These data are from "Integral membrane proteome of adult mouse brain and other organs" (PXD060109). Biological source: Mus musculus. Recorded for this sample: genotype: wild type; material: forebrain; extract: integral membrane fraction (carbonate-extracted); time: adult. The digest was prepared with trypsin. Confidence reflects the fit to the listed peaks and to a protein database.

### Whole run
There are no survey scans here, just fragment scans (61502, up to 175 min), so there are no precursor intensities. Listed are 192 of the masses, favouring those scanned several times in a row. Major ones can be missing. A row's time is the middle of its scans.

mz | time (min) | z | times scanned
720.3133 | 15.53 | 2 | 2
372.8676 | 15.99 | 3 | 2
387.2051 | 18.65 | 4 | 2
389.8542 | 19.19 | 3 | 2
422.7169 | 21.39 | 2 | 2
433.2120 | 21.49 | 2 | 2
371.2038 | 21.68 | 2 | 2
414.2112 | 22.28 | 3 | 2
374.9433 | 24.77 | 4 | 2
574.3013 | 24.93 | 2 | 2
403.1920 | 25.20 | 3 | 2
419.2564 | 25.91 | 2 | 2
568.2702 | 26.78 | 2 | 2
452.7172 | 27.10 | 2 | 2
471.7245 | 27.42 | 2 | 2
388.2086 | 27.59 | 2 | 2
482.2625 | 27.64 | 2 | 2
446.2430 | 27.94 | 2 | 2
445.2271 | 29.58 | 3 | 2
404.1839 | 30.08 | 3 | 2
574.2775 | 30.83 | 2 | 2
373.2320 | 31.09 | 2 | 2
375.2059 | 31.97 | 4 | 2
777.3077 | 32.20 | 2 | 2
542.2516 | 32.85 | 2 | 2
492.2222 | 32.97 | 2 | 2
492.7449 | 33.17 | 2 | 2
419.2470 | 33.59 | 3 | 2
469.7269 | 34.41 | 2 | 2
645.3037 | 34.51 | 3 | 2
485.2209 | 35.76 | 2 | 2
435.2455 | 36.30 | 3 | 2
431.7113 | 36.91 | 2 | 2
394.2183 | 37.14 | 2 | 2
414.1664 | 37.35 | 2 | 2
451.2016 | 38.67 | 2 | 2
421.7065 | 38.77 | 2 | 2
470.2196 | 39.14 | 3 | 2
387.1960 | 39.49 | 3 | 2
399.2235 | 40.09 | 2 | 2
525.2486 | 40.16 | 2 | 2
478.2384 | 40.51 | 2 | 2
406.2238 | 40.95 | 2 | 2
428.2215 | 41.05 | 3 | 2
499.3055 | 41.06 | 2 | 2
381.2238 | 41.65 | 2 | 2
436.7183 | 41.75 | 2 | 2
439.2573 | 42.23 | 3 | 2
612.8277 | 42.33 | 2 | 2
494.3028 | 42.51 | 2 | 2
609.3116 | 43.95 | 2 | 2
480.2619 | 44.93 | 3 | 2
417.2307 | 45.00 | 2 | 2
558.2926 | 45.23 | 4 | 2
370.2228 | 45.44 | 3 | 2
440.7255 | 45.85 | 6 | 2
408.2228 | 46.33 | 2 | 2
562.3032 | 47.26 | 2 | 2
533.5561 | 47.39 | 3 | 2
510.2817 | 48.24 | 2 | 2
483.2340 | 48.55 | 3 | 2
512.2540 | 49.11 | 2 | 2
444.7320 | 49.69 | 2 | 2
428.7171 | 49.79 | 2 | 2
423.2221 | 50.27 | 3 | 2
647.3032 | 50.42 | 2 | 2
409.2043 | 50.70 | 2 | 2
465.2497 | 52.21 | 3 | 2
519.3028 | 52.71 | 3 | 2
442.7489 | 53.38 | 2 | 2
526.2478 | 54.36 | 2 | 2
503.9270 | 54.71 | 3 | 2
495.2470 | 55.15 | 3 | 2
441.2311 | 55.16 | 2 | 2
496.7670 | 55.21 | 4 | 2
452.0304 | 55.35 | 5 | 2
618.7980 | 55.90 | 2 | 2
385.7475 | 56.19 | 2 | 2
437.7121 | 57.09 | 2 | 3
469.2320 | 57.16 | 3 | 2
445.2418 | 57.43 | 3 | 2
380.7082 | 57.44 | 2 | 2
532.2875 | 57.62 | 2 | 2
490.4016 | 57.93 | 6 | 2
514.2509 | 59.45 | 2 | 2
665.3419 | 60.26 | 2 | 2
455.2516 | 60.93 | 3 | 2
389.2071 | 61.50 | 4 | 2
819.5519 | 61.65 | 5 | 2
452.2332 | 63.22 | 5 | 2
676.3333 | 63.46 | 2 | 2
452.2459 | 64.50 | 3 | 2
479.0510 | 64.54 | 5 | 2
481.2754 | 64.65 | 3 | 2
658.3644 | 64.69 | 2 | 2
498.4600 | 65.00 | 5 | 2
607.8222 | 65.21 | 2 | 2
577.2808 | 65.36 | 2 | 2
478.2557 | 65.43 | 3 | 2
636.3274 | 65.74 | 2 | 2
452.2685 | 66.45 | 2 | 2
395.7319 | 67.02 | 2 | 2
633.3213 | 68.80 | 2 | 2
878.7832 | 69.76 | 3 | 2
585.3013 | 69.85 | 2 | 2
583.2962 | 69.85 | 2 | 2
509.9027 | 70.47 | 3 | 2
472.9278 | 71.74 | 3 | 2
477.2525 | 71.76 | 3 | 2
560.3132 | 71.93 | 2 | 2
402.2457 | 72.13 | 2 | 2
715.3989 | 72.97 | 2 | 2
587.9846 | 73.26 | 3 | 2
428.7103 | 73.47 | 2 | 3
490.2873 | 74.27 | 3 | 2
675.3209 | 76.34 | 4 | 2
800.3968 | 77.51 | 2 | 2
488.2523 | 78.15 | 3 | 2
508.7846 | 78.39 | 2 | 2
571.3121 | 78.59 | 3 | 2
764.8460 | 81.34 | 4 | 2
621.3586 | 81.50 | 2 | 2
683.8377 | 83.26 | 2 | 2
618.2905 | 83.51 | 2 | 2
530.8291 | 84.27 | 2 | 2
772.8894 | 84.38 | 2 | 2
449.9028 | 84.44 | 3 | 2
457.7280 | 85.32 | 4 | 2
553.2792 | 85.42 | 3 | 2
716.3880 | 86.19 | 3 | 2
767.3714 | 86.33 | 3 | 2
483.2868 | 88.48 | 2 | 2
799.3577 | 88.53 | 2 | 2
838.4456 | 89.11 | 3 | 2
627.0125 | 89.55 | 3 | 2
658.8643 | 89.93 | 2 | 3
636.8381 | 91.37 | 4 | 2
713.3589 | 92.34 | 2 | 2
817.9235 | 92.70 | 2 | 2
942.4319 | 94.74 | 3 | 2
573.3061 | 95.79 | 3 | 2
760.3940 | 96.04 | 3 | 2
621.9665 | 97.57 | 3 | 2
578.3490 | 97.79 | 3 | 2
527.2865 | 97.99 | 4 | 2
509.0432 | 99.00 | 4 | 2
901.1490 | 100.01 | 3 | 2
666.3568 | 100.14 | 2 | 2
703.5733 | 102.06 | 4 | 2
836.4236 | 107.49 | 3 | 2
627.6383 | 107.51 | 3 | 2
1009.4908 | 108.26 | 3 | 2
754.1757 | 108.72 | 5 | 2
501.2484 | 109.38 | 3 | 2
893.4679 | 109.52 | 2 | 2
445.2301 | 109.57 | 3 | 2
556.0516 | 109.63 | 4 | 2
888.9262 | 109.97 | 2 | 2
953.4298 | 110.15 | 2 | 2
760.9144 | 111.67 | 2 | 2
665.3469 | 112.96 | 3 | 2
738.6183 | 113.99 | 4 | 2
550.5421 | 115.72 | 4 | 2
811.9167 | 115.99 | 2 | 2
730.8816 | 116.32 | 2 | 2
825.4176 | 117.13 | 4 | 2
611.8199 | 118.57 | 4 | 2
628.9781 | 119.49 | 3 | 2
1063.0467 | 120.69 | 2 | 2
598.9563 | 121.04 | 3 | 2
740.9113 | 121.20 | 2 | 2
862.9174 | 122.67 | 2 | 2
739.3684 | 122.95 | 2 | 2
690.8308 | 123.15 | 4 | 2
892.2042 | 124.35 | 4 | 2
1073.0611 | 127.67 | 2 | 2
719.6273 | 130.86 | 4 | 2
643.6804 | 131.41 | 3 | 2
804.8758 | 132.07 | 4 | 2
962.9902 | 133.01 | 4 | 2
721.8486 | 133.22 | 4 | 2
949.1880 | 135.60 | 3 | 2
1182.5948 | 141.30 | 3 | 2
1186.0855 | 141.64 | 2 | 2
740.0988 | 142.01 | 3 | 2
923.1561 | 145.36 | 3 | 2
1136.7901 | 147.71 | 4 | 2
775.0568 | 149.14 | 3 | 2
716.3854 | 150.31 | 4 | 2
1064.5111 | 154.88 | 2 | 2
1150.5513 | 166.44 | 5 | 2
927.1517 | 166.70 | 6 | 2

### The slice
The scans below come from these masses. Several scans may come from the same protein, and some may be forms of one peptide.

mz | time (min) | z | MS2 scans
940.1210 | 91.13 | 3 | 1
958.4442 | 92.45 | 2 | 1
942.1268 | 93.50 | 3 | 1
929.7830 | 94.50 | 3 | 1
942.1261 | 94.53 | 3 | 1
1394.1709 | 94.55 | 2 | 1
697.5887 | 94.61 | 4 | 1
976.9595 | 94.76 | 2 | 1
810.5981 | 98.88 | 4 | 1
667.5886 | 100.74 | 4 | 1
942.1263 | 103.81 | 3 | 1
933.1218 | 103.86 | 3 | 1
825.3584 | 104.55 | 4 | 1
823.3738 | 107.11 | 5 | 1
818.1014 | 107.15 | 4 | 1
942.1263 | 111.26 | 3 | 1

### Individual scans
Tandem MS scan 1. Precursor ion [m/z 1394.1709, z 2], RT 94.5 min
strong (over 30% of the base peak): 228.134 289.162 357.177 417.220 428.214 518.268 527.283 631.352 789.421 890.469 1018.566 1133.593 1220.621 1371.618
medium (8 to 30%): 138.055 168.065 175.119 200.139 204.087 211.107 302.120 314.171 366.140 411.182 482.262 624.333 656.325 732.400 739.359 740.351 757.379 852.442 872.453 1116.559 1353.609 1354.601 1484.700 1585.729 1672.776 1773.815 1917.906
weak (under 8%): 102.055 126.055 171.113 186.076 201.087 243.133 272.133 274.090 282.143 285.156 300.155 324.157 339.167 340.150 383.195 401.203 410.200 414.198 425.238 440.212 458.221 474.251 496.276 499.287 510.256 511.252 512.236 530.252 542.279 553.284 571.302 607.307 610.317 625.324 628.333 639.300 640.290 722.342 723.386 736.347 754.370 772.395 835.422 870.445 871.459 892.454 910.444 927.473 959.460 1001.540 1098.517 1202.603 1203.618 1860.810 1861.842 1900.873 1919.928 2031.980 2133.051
Marked peaks:
175.119 → y1 +R
289.162 → y2 +N
417.220 → y3 +Q
518.268 → y4 +T
631.352 → y5 +L
732.400 → y6 +T
789.421 → y7 +G
890.469 → y8 +T
1018.566 → y9 +K
1133.593 → y10 +D
1220.621 → y11 +S
1371.618 → y12 +C(triox)
1484.700 → y13 +I
1672.776 → y15 +ST
1773.815 → y16 +T
228.134 → b2 +NL
357.177 → b3 +E
428.214 → b4 +A
527.283 → b5 +V
656.325 → b6 +E
757.379 → b7 +T
927.473 → b9 +LG
272.133 → y2-NH3
772.395 → y7-NH3
872.453 → y8-H2O
1001.540 → y9-NH3
1116.559 → y10-NH3
1353.609 → y12-H2O
1354.601 → y12-NH3
211.107 → b2-NH3
339.167 → b3-H2O
340.150 → b3-NH3
410.200 → b4-H2O
510.256 → b5-NH3
639.300 → b6-NH3
739.359 → b7-H2O
740.351 → b7-NH3
852.442 → b8-H2O
910.444 → b9-NH3
200.139 → a2
499.287 → a5
628.333 → a6
171.113 → AV internal
201.087 → EA internal
243.133 → LE internal
282.143 → EAV-H2O internal
300.155 → EAV internal
314.171 → LEA internal
401.203 → AVET internal
102.055 → imm. E
Peptide candidates: {"NLEAVETLGSTSTIC(triox)SDKTGTLTQNR": 0.90}
From: Sodium/potassium-transporting ATPase subunit alpha-3 (Atp1a3, Q6PIC6) (or a close relative)

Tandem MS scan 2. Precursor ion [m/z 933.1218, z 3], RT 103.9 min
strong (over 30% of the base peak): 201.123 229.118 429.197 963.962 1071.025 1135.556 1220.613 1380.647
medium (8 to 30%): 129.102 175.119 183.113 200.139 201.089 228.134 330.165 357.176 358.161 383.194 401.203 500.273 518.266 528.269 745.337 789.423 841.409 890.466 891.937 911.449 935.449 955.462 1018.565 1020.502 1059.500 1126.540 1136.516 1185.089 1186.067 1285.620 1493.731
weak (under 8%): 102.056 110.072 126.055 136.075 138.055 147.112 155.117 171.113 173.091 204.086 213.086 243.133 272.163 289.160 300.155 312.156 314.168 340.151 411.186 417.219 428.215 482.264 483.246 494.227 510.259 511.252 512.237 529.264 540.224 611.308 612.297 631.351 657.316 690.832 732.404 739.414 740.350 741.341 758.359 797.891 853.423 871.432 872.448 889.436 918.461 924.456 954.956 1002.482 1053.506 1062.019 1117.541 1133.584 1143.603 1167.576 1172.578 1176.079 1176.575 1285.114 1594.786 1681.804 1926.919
Compared with scan 1, the neutral mass is about 10.02 Da heavier. Recurring here: scan 1's y4, y5, y6, y7, y8, y9, y10 and y11.
Marked peaks:
175.119 → y1 +R
289.160 → y2 +N
417.219 → y3 +Q
518.266 → y4 +T
631.351 → y5 +L
732.404 → y6 +T
789.423 → y7 +G
890.466 → y8 +T
1018.565 → y9 +K
1133.584 → y10 +D
1220.613 → y11 +S
1380.647 → y12 +C(cam)
690.832 → y12^2
1493.731 → y13 +I
1594.786 → y14 +T
797.891 → y14^2
1681.804 → y15 +S
841.409 → y15^2
891.937 → y16^2 +T
935.449 → y17^2 +S
1926.919 → y18 +G
963.962 → y18^2
1020.502 → y19^2 +L
1071.025 → y20^2 +T
1135.556 → y21^2 +E
1185.089 → y22^2 +V
1285.114 → y24^2 +EA
229.118 → b2 +N(deam)L
358.161 → b3 +E
429.197 → b4 +A
528.269 → b5 +V
657.316 → b6 +E
758.359 → b7 +T
871.432 → b8 +L
872.448 → y8-H2O
954.956 → y18-H2O^2
955.462 → y18-NH3^2
1062.019 → y20-H2O^2
1126.540 → y21-H2O^2
1176.079 → y22-H2O^2
1176.575 → y22-NH3^2
340.151 → b3-H2O
411.186 → b4-H2O
510.259 → b5-H2O
740.350 → b7-H2O
741.341 → b7-NH3
853.423 → b8-H2O
911.449 → b9-NH3
201.123 → a2
330.165 → a3
401.203 → a4
500.273 → a5
171.113 → AV internal
173.091 → EA-CO internal
201.089 → EA internal
243.133 → LE internal
300.155 → EAV internal
314.168 → LEA internal
102.056 → imm. E
1285.620 → y24^2 isotope
Peptide candidates: {"N(deam)LEAVETLGSTSTIC(cam)SDKTGTLTQNR": 0.98}
From: Sodium/potassium-transporting ATPase subunit alpha-3 (Atp1a3, Q6PIC6) (or a close relative)

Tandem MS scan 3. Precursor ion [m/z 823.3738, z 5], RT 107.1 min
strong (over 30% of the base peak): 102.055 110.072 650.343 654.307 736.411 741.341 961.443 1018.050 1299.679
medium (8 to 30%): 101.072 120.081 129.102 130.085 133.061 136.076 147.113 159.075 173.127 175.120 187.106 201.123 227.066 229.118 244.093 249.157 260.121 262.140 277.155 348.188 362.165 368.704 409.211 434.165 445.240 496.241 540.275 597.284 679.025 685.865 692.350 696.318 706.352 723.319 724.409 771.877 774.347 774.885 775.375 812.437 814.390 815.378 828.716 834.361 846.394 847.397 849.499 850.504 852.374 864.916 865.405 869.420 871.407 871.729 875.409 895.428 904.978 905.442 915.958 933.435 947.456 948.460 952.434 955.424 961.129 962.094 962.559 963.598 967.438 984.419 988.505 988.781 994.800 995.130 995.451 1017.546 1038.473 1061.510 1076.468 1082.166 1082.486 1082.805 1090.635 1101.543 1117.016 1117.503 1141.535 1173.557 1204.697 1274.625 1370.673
Marked peaks:
147.113 → y1 +K
262.140 → y2 +D
409.211 → y3 +F
496.241 → y4 +S
597.284 → y5 +T
654.307 → y6 +G
741.341 → y7 +S
984.419 → y9 +DQ
159.075 → b2 +TG
260.121 → b3 +T
706.352 → b13^2
771.877 → b14^2 +M
864.916 → b15^2 +W
1117.016 → b19^2
1173.557 → b20^2 +I
871.407 → b22^3 +HE
933.435 → b24^3 +AD
1082.166 → b28^3
129.102 → y1-H2O
130.085 → y1-NH3
723.319 → y7-H2O
362.165 → y7-H2O^2
852.374 → y8-NH3
101.072 → imm. Q
102.055 → imm. E
110.072 → imm. H
120.081 → imm. F
Peptide candidates: {"TGTLTQNRMTVAHMWFDNQIHEADTTEDQSGTSFDK": 0.98}
From: Sodium/potassium-transporting ATPase subunit alpha-3 (Atp1a3, Q6PIC6)
Further peaks fit a co-eluting peptide: YLAPTILTDVDPNSK/2 at m/z 823.94, with b2 277.155, b3 348.188, b4 445.240, y8 875.409, b12 1299.679

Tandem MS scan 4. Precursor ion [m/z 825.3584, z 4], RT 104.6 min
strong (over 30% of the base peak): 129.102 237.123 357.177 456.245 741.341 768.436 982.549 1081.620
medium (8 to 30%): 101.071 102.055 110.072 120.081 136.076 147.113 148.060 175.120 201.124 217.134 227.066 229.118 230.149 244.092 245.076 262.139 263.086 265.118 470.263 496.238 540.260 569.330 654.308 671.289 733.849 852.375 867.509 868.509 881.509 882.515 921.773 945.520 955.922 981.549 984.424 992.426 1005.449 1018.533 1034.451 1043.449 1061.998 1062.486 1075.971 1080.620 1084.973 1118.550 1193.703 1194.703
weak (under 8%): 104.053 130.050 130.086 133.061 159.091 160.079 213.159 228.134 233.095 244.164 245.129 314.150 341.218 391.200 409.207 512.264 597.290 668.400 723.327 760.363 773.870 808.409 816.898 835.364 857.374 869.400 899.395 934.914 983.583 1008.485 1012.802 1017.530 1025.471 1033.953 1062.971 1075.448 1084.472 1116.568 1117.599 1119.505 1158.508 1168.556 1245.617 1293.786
Marked peaks:
147.113 → y1 +K
262.139 → y2 +D
409.207 → y3 +F
496.238 → y4 +S
597.290 → y5 +T
654.308 → y6 +G
741.341 → y7 +S
869.400 → y8 +Q
984.424 → y9 +D
233.095 → b2 +MT
540.260 → b5 +VAH
857.374 → b7 +MW
899.395 → b14^2
934.914 → b15^2 +A
992.426 → b16^2 +D
129.102 → y1-H2O
130.086 → y1-NH3
391.200 → y3-H2O
723.327 → y7-H2O
852.375 → y8-NH3
314.150 → b3-H2O
1033.953 → b17-H2O^2
1084.472 → b18-H2O^2
512.264 → a5
101.071 → imm. Q
102.055 → imm. E
104.053 → imm. M
110.072 → imm. H
120.081 → imm. F
159.091 → imm. W
1034.451 → b17-H2O^2 isotope
1084.973 → b18-H2O^2 isotope
Peptide candidates: {"MTVAHMWFDNQIH(cam)EADTTEDQSGTSFDK": 0.40, "MTVAHMWFD(cam)NQIHEADTTEDQSGTSFDK": 0.15, "MTVAHMWFDNQIHE(cam)ADTTEDQSGTSFDK": 0.15}
From: Sodium/potassium-transporting ATPase subunit alpha-3 (Atp1a3, Q6PIC6), if the peptide is right

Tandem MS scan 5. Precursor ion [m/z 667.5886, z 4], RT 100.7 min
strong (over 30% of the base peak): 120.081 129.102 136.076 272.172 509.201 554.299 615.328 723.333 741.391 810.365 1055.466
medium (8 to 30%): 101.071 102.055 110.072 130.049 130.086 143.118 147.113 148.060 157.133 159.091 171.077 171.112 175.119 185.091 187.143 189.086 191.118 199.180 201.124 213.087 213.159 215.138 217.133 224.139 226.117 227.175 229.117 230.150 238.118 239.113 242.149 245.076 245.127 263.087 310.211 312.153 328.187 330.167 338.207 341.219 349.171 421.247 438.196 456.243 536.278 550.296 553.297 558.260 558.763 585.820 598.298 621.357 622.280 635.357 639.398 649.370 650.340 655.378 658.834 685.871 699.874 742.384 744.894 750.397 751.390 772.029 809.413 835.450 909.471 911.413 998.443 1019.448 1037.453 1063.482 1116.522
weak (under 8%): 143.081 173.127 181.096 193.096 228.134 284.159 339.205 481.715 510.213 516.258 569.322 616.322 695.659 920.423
Marked peaks:
147.113 → y1 +K
349.171 → y3 +SD
509.201 → y4 +C(cam)
622.280 → y5 +I
723.333 → y6 +T
810.365 → y7 +S
911.413 → y8 +T
998.443 → y9 +S
1055.466 → y10 +G
516.258 → b4
615.328 → b5 +V
550.296 → b9^2
585.820 → b10^2 +A
635.357 → b11^2 +V
699.874 → b12^2 +E
750.397 → b13^2 +T
835.450 → b15^2 +LG
129.102 → y1-H2O
130.086 → y1-NH3
1037.453 → y10-H2O
226.117 → b2-NH3
598.298 → b5-NH3
741.391 → b13-H2O^2
312.153 → VET-H2O internal
330.167 → VET internal
102.055 → imm. E
Peptide candidates: {"KNC(cam)LVKNLEAVETLGSTSTIC(cam)SDK": 0.99}
From: Sodium/potassium-transporting ATPase subunit alpha-3 (Atp1a3, Q6PIC6) (or a close relative)

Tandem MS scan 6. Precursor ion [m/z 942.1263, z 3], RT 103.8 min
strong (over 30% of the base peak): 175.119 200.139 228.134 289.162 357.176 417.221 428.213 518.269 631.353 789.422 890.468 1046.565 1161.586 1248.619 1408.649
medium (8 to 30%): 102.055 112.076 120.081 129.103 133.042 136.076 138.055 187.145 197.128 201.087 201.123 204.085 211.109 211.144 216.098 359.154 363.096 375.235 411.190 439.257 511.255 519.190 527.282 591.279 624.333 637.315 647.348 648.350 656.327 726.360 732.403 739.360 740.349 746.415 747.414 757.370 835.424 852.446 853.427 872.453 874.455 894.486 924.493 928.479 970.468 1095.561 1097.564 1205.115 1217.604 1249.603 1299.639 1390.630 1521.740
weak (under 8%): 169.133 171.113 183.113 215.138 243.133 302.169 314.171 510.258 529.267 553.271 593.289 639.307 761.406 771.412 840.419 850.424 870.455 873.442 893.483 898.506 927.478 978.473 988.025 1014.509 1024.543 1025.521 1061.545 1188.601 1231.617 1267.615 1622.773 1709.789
Relative to scan 2, this peptide measures about 27.01 Da heavier. Recurring here: scan 2's y1, y2, y3, y4, y5, y6, y7 and y8.
Marked peaks:
175.119 → y1 +R
289.162 → y2 +N
417.221 → y3 +Q
518.269 → y4 +T
631.353 → y5 +L
732.403 → y6 +T
789.422 → y7 +G
890.468 → y8 +T
1046.565 → y9 +K(fo)
1161.586 → y10 +D
1248.619 → y11 +S
1408.649 → y12 +C(cam)
1521.740 → y13 +I
1622.773 → y14 +T
228.134 → b2 +NL
357.176 → b3 +E
428.213 → b4 +A
527.282 → b5 +V
656.327 → b6 +E
757.370 → b7 +T
870.455 → b8 +L
927.478 → b9 +G
1014.509 → b10 +S
771.412 → y7-H2O
872.453 → y8-H2O
873.442 → y8-NH3
1390.630 → y12-H2O
211.109 → b2-NH3
411.190 → b4-NH3
510.258 → b5-NH3
739.360 → b7-H2O
740.349 → b7-NH3
852.446 → b8-H2O
853.427 → b8-NH3
200.139 → a2
171.113 → AV internal
187.145 → TL-CO internal
197.128 → TL-H2O internal
201.087 → EA internal
215.138 → TL internal
243.133 → LE internal
302.169 → STI internal
314.171 → LEA internal
359.154 → SDK(fo) internal
363.096 → C(cam)SD internal
519.190 → C(cam)SDK(fo) internal
102.055 → imm. E
133.042 → imm. C(cam)
Peptide candidates: {"NLEAVETLGSTSTIC(cam)SDK(fo)TGTLTQNR": 0.90}
From: Sodium/potassium-transporting ATPase subunit alpha-3 (Atp1a3, Q6PIC6) (or a close relative)

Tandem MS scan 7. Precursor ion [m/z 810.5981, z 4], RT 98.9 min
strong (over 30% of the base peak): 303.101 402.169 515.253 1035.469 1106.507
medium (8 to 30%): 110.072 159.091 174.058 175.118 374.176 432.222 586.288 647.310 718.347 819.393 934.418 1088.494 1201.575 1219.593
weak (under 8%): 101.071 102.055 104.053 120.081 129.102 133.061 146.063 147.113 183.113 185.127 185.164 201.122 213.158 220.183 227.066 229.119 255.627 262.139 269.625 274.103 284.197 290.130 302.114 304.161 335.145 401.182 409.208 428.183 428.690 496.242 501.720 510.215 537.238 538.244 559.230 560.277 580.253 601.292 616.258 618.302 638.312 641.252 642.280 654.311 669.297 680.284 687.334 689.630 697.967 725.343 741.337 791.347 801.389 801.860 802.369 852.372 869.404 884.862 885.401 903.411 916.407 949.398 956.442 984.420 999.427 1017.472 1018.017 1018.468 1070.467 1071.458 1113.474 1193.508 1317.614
Relative to scan 3, the neutral mass is about 873.47 Da lighter. Shared peaks include scan 3's y1, y2, y3, y4, y6, y7 and y9. Shifted by that mass, divided by the ion's charge: scan 3's b13^2 to 269.625 (b5^2 here), b14^2 to 335.145 (b6^2 here), b15^2 to 428.183 (b7^2 here), b19^2 to 680.284 (b11^2 here), b22^3 to 580.253 (b14^3 here).
Marked peaks:
147.113 → y1 +K
262.139 → y2 +D
409.208 → y3 +F
496.242 → y4 +S
654.311 → y6 +GT
741.337 → y7 +S
869.404 → y8 +Q
984.420 → y9 +D
1113.474 → y10 +E
401.182 → b4
538.244 → b5 +H
269.625 → b5^2
669.297 → b6 +M
335.145 → b6^2
428.183 → b7^2 +W
501.720 → b8^2 +F
559.230 → b9^2 +D
616.258 → b10^2 +N
680.284 → b11^2 +Q
537.238 → b13^3 +IH
580.253 → b14^3 +E
642.280 → b16^3 +AD
129.102 → y1-H2O
852.372 → y8-NH3
101.071 → imm. Q
102.055 → imm. E
104.053 → imm. M
110.072 → imm. H
120.081 → imm. F
159.091 → imm. W
Peptide candidates: {"M(ox)T(-h2o)VAHMWFDNQIHEADTTEDQSGTSFDK": 0.70}
From: Sodium/potassium-transporting ATPase subunit alpha-3 (Atp1a3, Q6PIC6), if the peptide is right

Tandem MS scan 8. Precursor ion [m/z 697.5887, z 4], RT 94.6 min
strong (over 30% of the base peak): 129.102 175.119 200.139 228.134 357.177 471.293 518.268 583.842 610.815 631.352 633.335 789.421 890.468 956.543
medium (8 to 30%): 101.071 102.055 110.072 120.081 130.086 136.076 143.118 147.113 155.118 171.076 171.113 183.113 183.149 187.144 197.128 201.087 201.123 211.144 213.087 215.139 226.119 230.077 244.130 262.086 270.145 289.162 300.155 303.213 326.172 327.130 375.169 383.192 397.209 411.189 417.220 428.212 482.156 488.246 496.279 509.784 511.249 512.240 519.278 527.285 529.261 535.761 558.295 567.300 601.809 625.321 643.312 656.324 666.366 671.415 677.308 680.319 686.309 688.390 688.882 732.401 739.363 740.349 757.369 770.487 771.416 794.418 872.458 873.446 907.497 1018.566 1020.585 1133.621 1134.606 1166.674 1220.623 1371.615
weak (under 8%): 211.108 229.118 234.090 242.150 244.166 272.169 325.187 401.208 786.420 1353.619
Same neutral mass as scan 1, in a different charge state and at about the same time. The peaks in common include scan 1's y4, y5, y6, y7, y8, y9, y11 and y12.
Marked peaks:
175.119 → y1 +R
289.162 → y2 +N
417.220 → y3 +Q
518.268 → y4 +T
631.352 → y5 +L
732.401 → y6 +T
789.421 → y7 +G
890.468 → y8 +T
1018.566 → y9 +K
509.784 → y9^2
567.300 → y10^2 +D
1220.623 → y11 +S
610.815 → y11^2
1371.615 → y12 +C(triox)
686.309 → y12^2
228.134 → b2 +NL
357.177 → b3 +E
428.212 → b4 +A
527.285 → b5 +V
656.324 → b6 +E
757.369 → b7 +T
771.416 → y7-H2O
872.458 → y8-H2O
873.446 → y8-NH3
558.295 → y10-H2O^2
601.809 → y11-H2O^2
677.308 → y12-H2O^2
211.108 → b2-NH3
411.189 → b4-NH3
739.363 → b7-H2O
740.349 → b7-NH3
200.139 → a2
143.118 → AV-CO internal
171.113 → AV internal
187.144 → TL-CO internal
197.128 → TL-H2O internal
201.087 → EA internal
201.123 → VE-CO internal
215.139 → TL internal
229.118 → VE internal
244.130 → DK internal
300.155 → EAV internal
482.156 → C(triox)SDK internal
101.071 → imm. Q
102.055 → imm. E
Peptide candidates: {"NLEAVETLGSTSTIC(triox)SDKTGTLTQNR": 0.90}
From: Sodium/potassium-transporting ATPase subunit alpha-3 (Atp1a3, Q6PIC6) (or a close relative)

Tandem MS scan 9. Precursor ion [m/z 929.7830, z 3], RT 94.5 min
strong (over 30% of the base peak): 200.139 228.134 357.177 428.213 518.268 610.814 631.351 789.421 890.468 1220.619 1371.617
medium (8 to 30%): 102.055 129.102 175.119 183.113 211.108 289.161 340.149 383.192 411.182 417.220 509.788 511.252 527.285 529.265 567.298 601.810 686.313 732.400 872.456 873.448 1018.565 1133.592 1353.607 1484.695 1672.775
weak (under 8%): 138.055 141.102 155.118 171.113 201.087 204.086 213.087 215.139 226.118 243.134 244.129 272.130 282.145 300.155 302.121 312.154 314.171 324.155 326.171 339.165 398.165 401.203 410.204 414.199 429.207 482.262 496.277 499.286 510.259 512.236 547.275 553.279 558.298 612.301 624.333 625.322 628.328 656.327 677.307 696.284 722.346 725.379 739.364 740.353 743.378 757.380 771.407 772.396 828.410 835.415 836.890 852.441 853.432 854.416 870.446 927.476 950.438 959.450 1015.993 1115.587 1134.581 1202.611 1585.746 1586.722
The same neutral mass as scan 1, at another charge and at about the same time. The peaks in common include scan 1's y7, y8, y9, y10, y11, y12, y13 and y15.
Marked peaks:
175.119 → y1 +R
289.161 → y2 +N
417.220 → y3 +Q
518.268 → y4 +T
631.351 → y5 +L
732.400 → y6 +T
789.421 → y7 +G
890.468 → y8 +T
1018.565 → y9 +K
509.788 → y9^2
1133.592 → y10 +D
567.298 → y10^2
1220.619 → y11 +S
610.814 → y11^2
1371.617 → y12 +C(triox)
686.313 → y12^2
1484.695 → y13 +I
1585.746 → y14 +T
1672.775 → y15 +S
836.890 → y15^2
959.450 → y18^2 +GST
1015.993 → y19^2 +L
228.134 → b2 +NL
357.177 → b3 +E
428.213 → b4 +A
527.285 → b5 +V
656.327 → b6 +E
927.476 → b9 +TLG
771.407 → y7-H2O
772.396 → y7-NH3
872.456 → y8-H2O
873.448 → y8-NH3
1115.587 → y10-H2O
558.298 → y10-H2O^2
601.810 → y11-H2O^2
1353.607 → y12-H2O
677.307 → y12-H2O^2
950.438 → y18-H2O^2
211.108 → b2-NH3
339.165 → b3-H2O
340.149 → b3-NH3
410.204 → b4-H2O
510.259 → b5-NH3
739.364 → b7-H2O
740.353 → b7-NH3
852.441 → b8-H2O
853.432 → b8-NH3
200.139 → a2
499.286 → a5
628.328 → a6
171.113 → AV internal
201.087 → EA internal
215.139 → TL internal
243.134 → LE internal
244.129 → DK internal
282.145 → EAV-H2O internal
300.155 → EAV internal
314.171 → LEA internal
401.203 → AVET internal
102.055 → imm. E
Peptide candidates: {"NLEAVETLGSTSTIC(triox)SDKTGTLTQNR": 0.90}
From: Sodium/potassium-transporting ATPase subunit alpha-3 (Atp1a3, Q6PIC6) (or a close relative)

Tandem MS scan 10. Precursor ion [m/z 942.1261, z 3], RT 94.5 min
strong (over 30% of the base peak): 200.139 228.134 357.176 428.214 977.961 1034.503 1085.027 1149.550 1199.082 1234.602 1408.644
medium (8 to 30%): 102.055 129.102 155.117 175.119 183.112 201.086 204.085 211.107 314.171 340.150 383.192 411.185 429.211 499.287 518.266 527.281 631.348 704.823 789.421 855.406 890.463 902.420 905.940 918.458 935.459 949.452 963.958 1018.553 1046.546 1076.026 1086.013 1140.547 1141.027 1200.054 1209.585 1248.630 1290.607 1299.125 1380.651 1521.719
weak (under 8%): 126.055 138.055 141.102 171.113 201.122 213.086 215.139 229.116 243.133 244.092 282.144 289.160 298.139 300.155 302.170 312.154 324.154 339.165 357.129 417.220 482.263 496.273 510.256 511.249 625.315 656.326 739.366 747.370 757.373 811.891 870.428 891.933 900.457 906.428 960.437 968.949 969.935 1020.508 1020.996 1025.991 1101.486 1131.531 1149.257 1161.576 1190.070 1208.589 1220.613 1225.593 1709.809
Same precursor as scan 6, but 9 min earlier. A modification may sit on another residue here, which would move the fragments between the two sites. The peaks in common include that scan's y4, y5, y7, y9, y10, y11, y12 and y13.
Marked peaks:
175.119 → y1 +R
289.160 → y2 +N
417.220 → y3 +Q
518.266 → y4 +T
631.348 → y5 +L
789.421 → y7 +GT
918.458 → y8 +T(fo)
1046.546 → y9 +K
1161.576 → y10 +D
1248.630 → y11 +S
1408.644 → y12 +C(cam)
704.823 → y12^2
1521.719 → y13 +I
811.891 → y14^2 +T
1709.809 → y15 +S
855.406 → y15^2
905.940 → y16^2 +T
949.452 → y17^2 +S
977.961 → y18^2 +G
1034.503 → y19^2 +L
1085.027 → y20^2 +T
1149.550 → y21^2 +E
1199.082 → y22^2 +V
1234.602 → y23^2 +A
1299.125 → y24^2 +E
228.134 → b2 +NL
357.176 → b3 +E
428.214 → b4 +A
527.281 → b5 +V
656.326 → b6 +E
757.373 → b7 +T
900.457 → y8-H2O
968.949 → y18-H2O^2
1025.991 → y19-NH3^2
1076.026 → y20-H2O^2
1140.547 → y21-H2O^2
1141.027 → y21-NH3^2
1190.070 → y22-H2O^2
1225.593 → y23-H2O^2
1290.607 → y24-NH3^2
211.107 → b2-NH3
339.165 → b3-H2O
340.150 → b3-NH3
411.185 → b4-NH3
510.256 → b5-NH3
739.366 → b7-H2O
200.139 → a2
499.287 → a5
171.113 → AV internal
201.086 → EA internal
201.122 → VE-CO internal
215.139 → TL internal
229.116 → VE internal
243.133 → LE internal
282.144 → EAV-H2O internal
300.155 → EAV internal
302.170 → STI internal
314.171 → LEA internal
102.055 → imm. E
Peptide candidates: {"NLEAVETLGSTSTIC(cam)SDKT(fo)GTLTQNR": 0.80, "NLEAVETLGSTSTIC(cam)S(fo)DKTGTLTQNR": 0.05}
From: Sodium/potassium-transporting ATPase subunit alpha-3 (Atp1a3, Q6PIC6) (or a close relative)

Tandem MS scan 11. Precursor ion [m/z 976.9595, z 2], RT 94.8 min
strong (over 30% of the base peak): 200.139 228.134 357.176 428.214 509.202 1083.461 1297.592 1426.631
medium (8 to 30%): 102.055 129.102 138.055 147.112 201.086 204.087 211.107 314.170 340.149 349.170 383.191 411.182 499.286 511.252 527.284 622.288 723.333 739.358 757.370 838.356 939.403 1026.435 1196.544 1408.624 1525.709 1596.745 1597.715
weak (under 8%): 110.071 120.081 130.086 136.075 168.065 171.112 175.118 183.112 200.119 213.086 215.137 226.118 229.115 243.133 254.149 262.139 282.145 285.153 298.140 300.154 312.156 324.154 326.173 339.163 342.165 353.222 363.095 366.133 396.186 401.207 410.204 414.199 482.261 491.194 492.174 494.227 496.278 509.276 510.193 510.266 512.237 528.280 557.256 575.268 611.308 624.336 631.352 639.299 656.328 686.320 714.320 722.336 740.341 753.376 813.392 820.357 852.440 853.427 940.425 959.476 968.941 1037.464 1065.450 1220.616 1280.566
Against scan 6, the neutral mass is about 871.45 Da lighter. Recurring here: scan 6's b2, b3, b4, b5, b6 and b7.
Marked peaks:
147.112 → y1 +K
262.139 → y2 +D
349.170 → y3 +S
509.202 → y4 +C(cam)
622.288 → y5 +I
723.333 → y6 +T
838.356 → y7 +S(fo)
939.403 → y8 +T
1026.435 → y9 +S
1083.461 → y10 +G
1196.544 → y11 +L
1297.592 → y12 +T
1426.631 → y13 +E
1525.709 → y14 +V
1596.745 → y15 +A
228.134 → b2 +NL
357.176 → b3 +E
428.214 → b4 +A
527.284 → b5 +V
656.328 → b6 +E
757.370 → b7 +T
129.102 → y1-H2O
130.086 → y1-NH3
491.194 → y4-H2O
492.174 → y4-NH3
820.357 → y7-H2O
1065.450 → y10-H2O
1280.566 → y12-NH3
1408.624 → y13-H2O
211.107 → b2-NH3
339.163 → b3-H2O
340.149 → b3-NH3
410.204 → b4-H2O
411.182 → b4-NH3
509.276 → b5-H2O
639.299 → b6-NH3
739.358 → b7-H2O
740.341 → b7-NH3
852.440 → b8-H2O
853.427 → b8-NH3
200.139 → a2
499.286 → a5
171.112 → AV internal
201.086 → EA internal
215.137 → TL internal
243.133 → LE internal
282.145 → EAV-H2O internal
300.154 → EAV internal
314.170 → LEA internal
363.095 → C(cam)SD internal
102.055 → imm. E
Peptide candidates: {"NLEAVETLGSTS(fo)TIC(cam)SDK": 0.85}
From: Sodium/potassium-transporting ATPase subunit alpha-3 (Atp1a3, Q6PIC6) (or a close relative)

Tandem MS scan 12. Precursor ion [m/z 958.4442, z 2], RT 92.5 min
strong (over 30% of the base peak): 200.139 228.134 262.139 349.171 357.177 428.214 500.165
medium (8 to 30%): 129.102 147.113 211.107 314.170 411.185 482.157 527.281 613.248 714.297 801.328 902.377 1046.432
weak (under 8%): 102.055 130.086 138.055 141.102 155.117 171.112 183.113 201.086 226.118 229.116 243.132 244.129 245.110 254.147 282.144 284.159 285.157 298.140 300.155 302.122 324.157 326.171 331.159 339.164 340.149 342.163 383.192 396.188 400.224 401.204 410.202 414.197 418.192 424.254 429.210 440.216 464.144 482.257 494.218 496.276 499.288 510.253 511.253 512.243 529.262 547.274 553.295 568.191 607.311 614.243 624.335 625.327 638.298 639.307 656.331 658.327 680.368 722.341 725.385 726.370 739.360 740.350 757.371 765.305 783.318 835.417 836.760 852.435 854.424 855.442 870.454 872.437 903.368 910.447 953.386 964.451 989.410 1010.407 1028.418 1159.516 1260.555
Relative to scan 8, the neutral mass is about 871.45 Da lighter. Recurring here: that scan's b2, b3, b4, b5 and b7. Shifted by that mass: scan 8's y9 to 147.113 (y1 here), y11 to 349.171 (y3 here), y12 to 500.165 (y4 here).
Marked peaks:
147.113 → y1 +K
262.139 → y2 +D
349.171 → y3 +S
500.165 → y4 +C(triox)
613.248 → y5 +I
714.297 → y6 +T
801.328 → y7 +S
902.377 → y8 +T
989.410 → y9 +S
1046.432 → y10 +G
1159.516 → y11 +L
1260.555 → y12 +T
228.134 → b2 +NL
357.177 → b3 +E
428.214 → b4 +A
527.281 → b5 +V
757.371 → b7 +ET
870.454 → b8 +L
129.102 → y1-H2O
130.086 → y1-NH3
244.129 → y2-H2O
245.110 → y2-NH3
331.159 → y3-H2O
482.157 → y4-H2O
783.318 → y7-H2O
1028.418 → y10-H2O
211.107 → b2-NH3
339.164 → b3-H2O
340.149 → b3-NH3
410.202 → b4-H2O
411.185 → b4-NH3
510.253 → b5-NH3
739.360 → b7-H2O
740.350 → b7-NH3
910.447 → b9-NH3
200.139 → a2
499.288 → a5
171.112 → AV internal
201.086 → EA internal
229.116 → VE internal
243.132 → LE internal
282.144 → EAV-H2O internal
300.155 → EAV internal
314.170 → LEA internal
401.204 → AVET internal
102.055 → imm. E
Peptide candidates: {"NLEAVETLGSTSTIC(triox)SDK": 0.90}
From: Sodium/potassium-transporting ATPase subunit alpha-3 (Atp1a3, Q6PIC6) (or a close relative)

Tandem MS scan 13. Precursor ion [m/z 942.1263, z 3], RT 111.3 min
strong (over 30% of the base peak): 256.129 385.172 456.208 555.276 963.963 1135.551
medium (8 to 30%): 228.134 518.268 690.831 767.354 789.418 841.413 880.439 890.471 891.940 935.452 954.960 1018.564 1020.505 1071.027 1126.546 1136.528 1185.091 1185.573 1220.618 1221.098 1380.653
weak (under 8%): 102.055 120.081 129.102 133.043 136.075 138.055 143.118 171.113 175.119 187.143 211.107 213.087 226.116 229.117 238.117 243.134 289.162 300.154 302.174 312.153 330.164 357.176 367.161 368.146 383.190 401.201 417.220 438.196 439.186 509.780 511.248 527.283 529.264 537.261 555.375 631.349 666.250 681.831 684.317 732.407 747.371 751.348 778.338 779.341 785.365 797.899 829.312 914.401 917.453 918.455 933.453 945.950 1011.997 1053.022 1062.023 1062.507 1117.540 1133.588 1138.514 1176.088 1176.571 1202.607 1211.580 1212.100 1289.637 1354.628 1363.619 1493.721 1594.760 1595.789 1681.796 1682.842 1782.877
Same precursor as scan 6, but 7 min later. A modification may sit on another residue here, which would move the fragments between the two sites. The peaks in common include that scan's y1, y2, y3, y4, y5, y6, y7 and y8.
Marked peaks:
175.119 → y1 +R
289.162 → y2 +N
417.220 → y3 +Q
518.268 → y4 +T
631.349 → y5 +L
732.407 → y6 +T
789.418 → y7 +G
890.471 → y8 +T
1018.564 → y9 +K
509.780 → y9^2
1133.588 → y10 +D
1220.618 → y11 +S
1380.653 → y12 +C(cam)
690.831 → y12^2
1493.721 → y13 +I
747.371 → y13^2
797.899 → y14^2 +T
1681.796 → y15 +S
841.413 → y15^2
1782.877 → y16 +T
891.940 → y16^2
935.452 → y17^2 +S
963.963 → y18^2 +G
1020.505 → y19^2 +L
1071.027 → y20^2 +T
1135.551 → y21^2 +E
1185.091 → y22^2 +V
256.129 → b2 +(fo)-NL
385.172 → b3 +E
456.208 → b4 +A
555.276 → b5 +V
684.317 → b6 +E
785.365 → b7 +T
1202.607 → y11-H2O
1363.619 → y12-NH3
681.831 → y12-H2O^2
954.960 → y18-H2O^2
1011.997 → y19-NH3^2
1062.023 → y20-H2O^2
1062.507 → y20-NH3^2
1176.088 → y22-H2O^2
1176.571 → y22-NH3^2
1212.100 → y23-NH3^2
238.117 → b2-H2O
367.161 → b3-H2O
368.146 → b3-NH3
438.196 → b4-H2O
439.186 → b4-NH3
537.261 → b5-H2O
767.354 → b7-H2O
880.439 → b8-H2O
228.134 → a2
357.176 → a3
527.283 → a5
143.118 → AV-CO internal
171.113 → AV internal
211.107 → VE-H2O internal
229.117 → VE internal
243.134 → LE internal
300.154 → EAV internal
302.174 → STI internal
312.153 → VET-H2O internal
330.164 → VET internal
401.201 → AVET internal
102.055 → imm. E
133.043 → imm. C(cam)
Peptide candidates: {"(fo)-NLEAVETLGSTSTIC(cam)SDKTGTLTQNR": 0.90}
From: Sodium/potassium-transporting ATPase subunit alpha-3 (Atp1a3, Q6PIC6) (or a close relative)

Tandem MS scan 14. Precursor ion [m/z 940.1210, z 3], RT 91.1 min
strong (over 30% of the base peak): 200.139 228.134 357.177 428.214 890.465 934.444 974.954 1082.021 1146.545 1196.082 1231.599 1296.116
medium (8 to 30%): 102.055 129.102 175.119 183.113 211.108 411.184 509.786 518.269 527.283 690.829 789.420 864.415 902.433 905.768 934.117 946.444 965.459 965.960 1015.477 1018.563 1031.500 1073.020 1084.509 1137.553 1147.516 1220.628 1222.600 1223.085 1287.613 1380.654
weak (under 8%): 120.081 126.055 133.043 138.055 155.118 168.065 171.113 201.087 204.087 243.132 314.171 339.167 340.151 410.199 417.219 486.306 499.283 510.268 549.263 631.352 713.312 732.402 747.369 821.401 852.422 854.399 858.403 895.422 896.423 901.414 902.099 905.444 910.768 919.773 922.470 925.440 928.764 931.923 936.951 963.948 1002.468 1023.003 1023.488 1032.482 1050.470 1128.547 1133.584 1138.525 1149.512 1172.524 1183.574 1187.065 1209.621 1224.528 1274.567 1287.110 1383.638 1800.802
Marked peaks: none made
Peptide candidates: none found

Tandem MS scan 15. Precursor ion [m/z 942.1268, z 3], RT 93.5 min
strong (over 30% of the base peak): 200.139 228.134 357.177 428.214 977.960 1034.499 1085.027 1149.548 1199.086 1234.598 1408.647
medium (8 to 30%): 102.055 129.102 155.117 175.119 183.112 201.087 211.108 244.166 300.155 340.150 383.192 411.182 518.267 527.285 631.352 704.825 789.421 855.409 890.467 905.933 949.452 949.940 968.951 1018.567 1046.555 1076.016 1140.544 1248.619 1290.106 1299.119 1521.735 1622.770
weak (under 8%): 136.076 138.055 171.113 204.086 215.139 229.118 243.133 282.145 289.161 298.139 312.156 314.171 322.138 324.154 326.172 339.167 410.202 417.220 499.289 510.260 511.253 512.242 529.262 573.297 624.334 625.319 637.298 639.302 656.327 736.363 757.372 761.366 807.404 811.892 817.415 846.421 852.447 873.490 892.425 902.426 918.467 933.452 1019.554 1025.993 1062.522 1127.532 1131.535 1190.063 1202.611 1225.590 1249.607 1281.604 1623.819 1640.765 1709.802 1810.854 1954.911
Same precursor as scan 6, but 10 min earlier. A modification may sit on another residue here, which would move the fragments between the two sites. Shared peaks include that scan's y4, y5, y7, y8, y11, y12, y13 and y14.
Marked peaks:
175.119 → y1 +R
289.161 → y2 +N
417.220 → y3 +Q
518.267 → y4 +T
631.352 → y5 +L
789.421 → y7 +GT
890.467 → y8 +T
1018.567 → y9 +K
1248.619 → y11 +S(fo)D
1408.647 → y12 +C(cam)
704.825 → y12^2
1521.735 → y13 +I
761.366 → y13^2
1622.770 → y14 +T
811.892 → y14^2
1709.802 → y15 +S
855.409 → y15^2
1810.854 → y16 +T
905.933 → y16^2
949.452 → y17^2 +S
1954.911 → y18 +G
977.960 → y18^2
1034.499 → y19^2 +L
1085.027 → y20^2 +T
1149.548 → y21^2 +E
1199.086 → y22^2 +V
1234.598 → y23^2 +A
1299.119 → y24^2 +E
228.134 → b2 +NL
357.177 → b3 +E
428.214 → b4 +A
527.285 → b5 +V
656.327 → b6 +E
757.372 → b7 +T
968.951 → y18-H2O^2
1025.993 → y19-NH3^2
1076.016 → y20-H2O^2
1140.544 → y21-H2O^2
1225.590 → y23-H2O^2
1290.106 → y24-H2O^2
211.108 → b2-NH3
339.167 → b3-H2O
340.150 → b3-NH3
410.202 → b4-H2O
510.260 → b5-NH3
639.302 → b6-NH3
852.447 → b8-H2O
200.139 → a2
499.289 → a5
171.113 → AV internal
201.087 → EA internal
215.139 → TL internal
229.118 → VE internal
243.133 → LE internal
282.145 → EAV-H2O internal
300.155 → EAV internal
314.171 → LEA internal
102.055 → imm. E
Peptide candidates: {"NLEAVETLGSTSTIC(cam)S(fo)DKTGTLTQNR": 0.85}
From: Sodium/potassium-transporting ATPase subunit alpha-3 (Atp1a3, Q6PIC6) (or a close relative)

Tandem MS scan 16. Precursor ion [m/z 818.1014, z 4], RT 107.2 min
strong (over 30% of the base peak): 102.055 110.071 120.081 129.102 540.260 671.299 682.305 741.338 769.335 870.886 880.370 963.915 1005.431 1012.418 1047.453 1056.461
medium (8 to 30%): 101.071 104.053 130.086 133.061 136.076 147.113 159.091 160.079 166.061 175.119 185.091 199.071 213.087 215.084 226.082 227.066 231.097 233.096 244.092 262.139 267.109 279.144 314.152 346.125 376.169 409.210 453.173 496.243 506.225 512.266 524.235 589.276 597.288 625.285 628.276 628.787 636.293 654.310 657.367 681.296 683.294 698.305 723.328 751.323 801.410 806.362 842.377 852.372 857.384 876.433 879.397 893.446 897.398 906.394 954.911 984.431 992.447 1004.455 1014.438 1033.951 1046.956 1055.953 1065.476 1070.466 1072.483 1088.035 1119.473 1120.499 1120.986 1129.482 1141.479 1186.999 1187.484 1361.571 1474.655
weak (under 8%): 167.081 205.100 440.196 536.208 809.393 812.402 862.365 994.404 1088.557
Marked peaks:
147.113 → y1 +K
262.139 → y2 +D
409.210 → y3 +F
524.235 → y4 +S(fo)
625.285 → y5 +T
682.305 → y6 +G
769.335 → y7 +S
897.398 → y8 +Q
1012.418 → y9 +D
954.911 → y17^2
233.096 → b2 +MT
540.260 → b5 +VAH
671.299 → b6 +M
857.384 → b7 +W
1004.455 → b8 +F
1119.473 → b9 +D
1361.571 → b11 +NQ
681.296 → b11^2
1474.655 → b12 +I
806.362 → b13^2 +H
870.886 → b14^2 +E
906.394 → b15^2 +A
963.915 → b16^2 +D
1014.438 → b17^2 +T
1129.482 → b19^2 +TE
1186.999 → b20^2 +D
129.102 → y1-H2O
130.086 → y1-NH3
506.225 → y4-H2O
751.323 → y7-H2O
376.169 → y7-H2O^2
880.370 → y8-NH3
440.196 → y8-H2O^2
994.404 → y9-H2O
215.084 → b2-H2O
314.152 → b3-H2O
862.365 → b14-NH3^2
1005.431 → b17-H2O^2
1055.953 → b18-H2O^2
1056.461 → b18-NH3^2
1120.986 → b19-NH3^2
205.100 → a2
512.266 → a5
213.087 → TE-H2O internal
231.097 → TE internal
244.092 → DQ internal
267.109 → HE internal
346.125 → TED internal
453.173 → HEAD internal
101.071 → imm. Q
102.055 → imm. E
104.053 → imm. M
110.071 → imm. H
120.081 → imm. F
159.091 → imm. W
Peptide candidates: {"MTVAHMWFDNQIHEADTTEDQSGTS(fo)FDK": 0.50, "MTVAHMWFDNQIHEADTTEDQS(fo)GTSFDK": 0.35, "MTVAHMWFDNQIHEADTTEDQSGT(fo)SFDK": 0.05}
From: Sodium/potassium-transporting ATPase subunit alpha-3 (Atp1a3, Q6PIC6)

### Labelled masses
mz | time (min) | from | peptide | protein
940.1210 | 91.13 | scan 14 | no label | -
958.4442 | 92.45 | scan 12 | NLEAVETLGSTSTIC(triox)SDK | Atp1a3 (or a close relative)
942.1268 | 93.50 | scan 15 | NLEAVETLGSTSTIC(cam)S(fo)DKTGTLTQNR | Atp1a3 (or a close relative)
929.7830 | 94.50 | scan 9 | NLEAVETLGSTSTIC(triox)SDKTGTLTQNR | Atp1a3 (or a close relative)
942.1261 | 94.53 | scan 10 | NLEAVETLGSTSTIC(cam)SDKT(fo)GTLTQNR (site uncertain) | Atp1a3 (or a close relative)
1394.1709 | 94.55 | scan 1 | NLEAVETLGSTSTIC(triox)SDKTGTLTQNR | Atp1a3 (or a close relative)
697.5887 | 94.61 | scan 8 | NLEAVETLGSTSTIC(triox)SDKTGTLTQNR | Atp1a3 (or a close relative)
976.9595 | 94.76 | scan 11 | NLEAVETLGSTS(fo)TIC(cam)SDK | Atp1a3 (or a close relative)
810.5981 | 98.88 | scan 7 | M(ox)T(-h2o)VAHMWFDNQIHEADTTEDQSGTSFDK (uncertain) | Atp1a3, if the peptide is right
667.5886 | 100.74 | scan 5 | KNC(cam)LVKNLEAVETLGSTSTIC(cam)SDK | Atp1a3 (or a close relative)
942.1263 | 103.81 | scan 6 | NLEAVETLGSTSTIC(cam)SDK(fo)TGTLTQNR | Atp1a3 (or a close relative)
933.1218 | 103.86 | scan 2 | N(deam)LEAVETLGSTSTIC(cam)SDKTGTLTQNR | Atp1a3 (or a close relative)
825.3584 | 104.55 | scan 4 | MTVAHMWFDNQIH(cam)EADTTEDQSGTSFDK (only a guess) | Atp1a3, if the peptide is right
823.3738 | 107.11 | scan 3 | TGTLTQNRMTVAHMWFDNQIHEADTTEDQSGTSFDK | Atp1a3
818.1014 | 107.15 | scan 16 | MTVAHMWFDNQIHEADTTEDQSGTS(fo)FDK (site uncertain) | Atp1a3
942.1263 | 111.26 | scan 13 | (fo)-NLEAVETLGSTSTIC(cam)SDKTGTLTQNR | Atp1a3 (or a close relative)

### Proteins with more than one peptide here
- Scans 1, 2, 3, 5, 6, 8, 9, 10, 11, 12, 13, 15 and 16: 5 peptides of Sodium/potassium-transporting ATPase subunit alpha-3 (Atp1a3, Q6PIC6). These scans cover residues 344-403 of its 1013 residues. 3 of the peptides could also come from a close relative. Scans 4 and 7 may belong here too.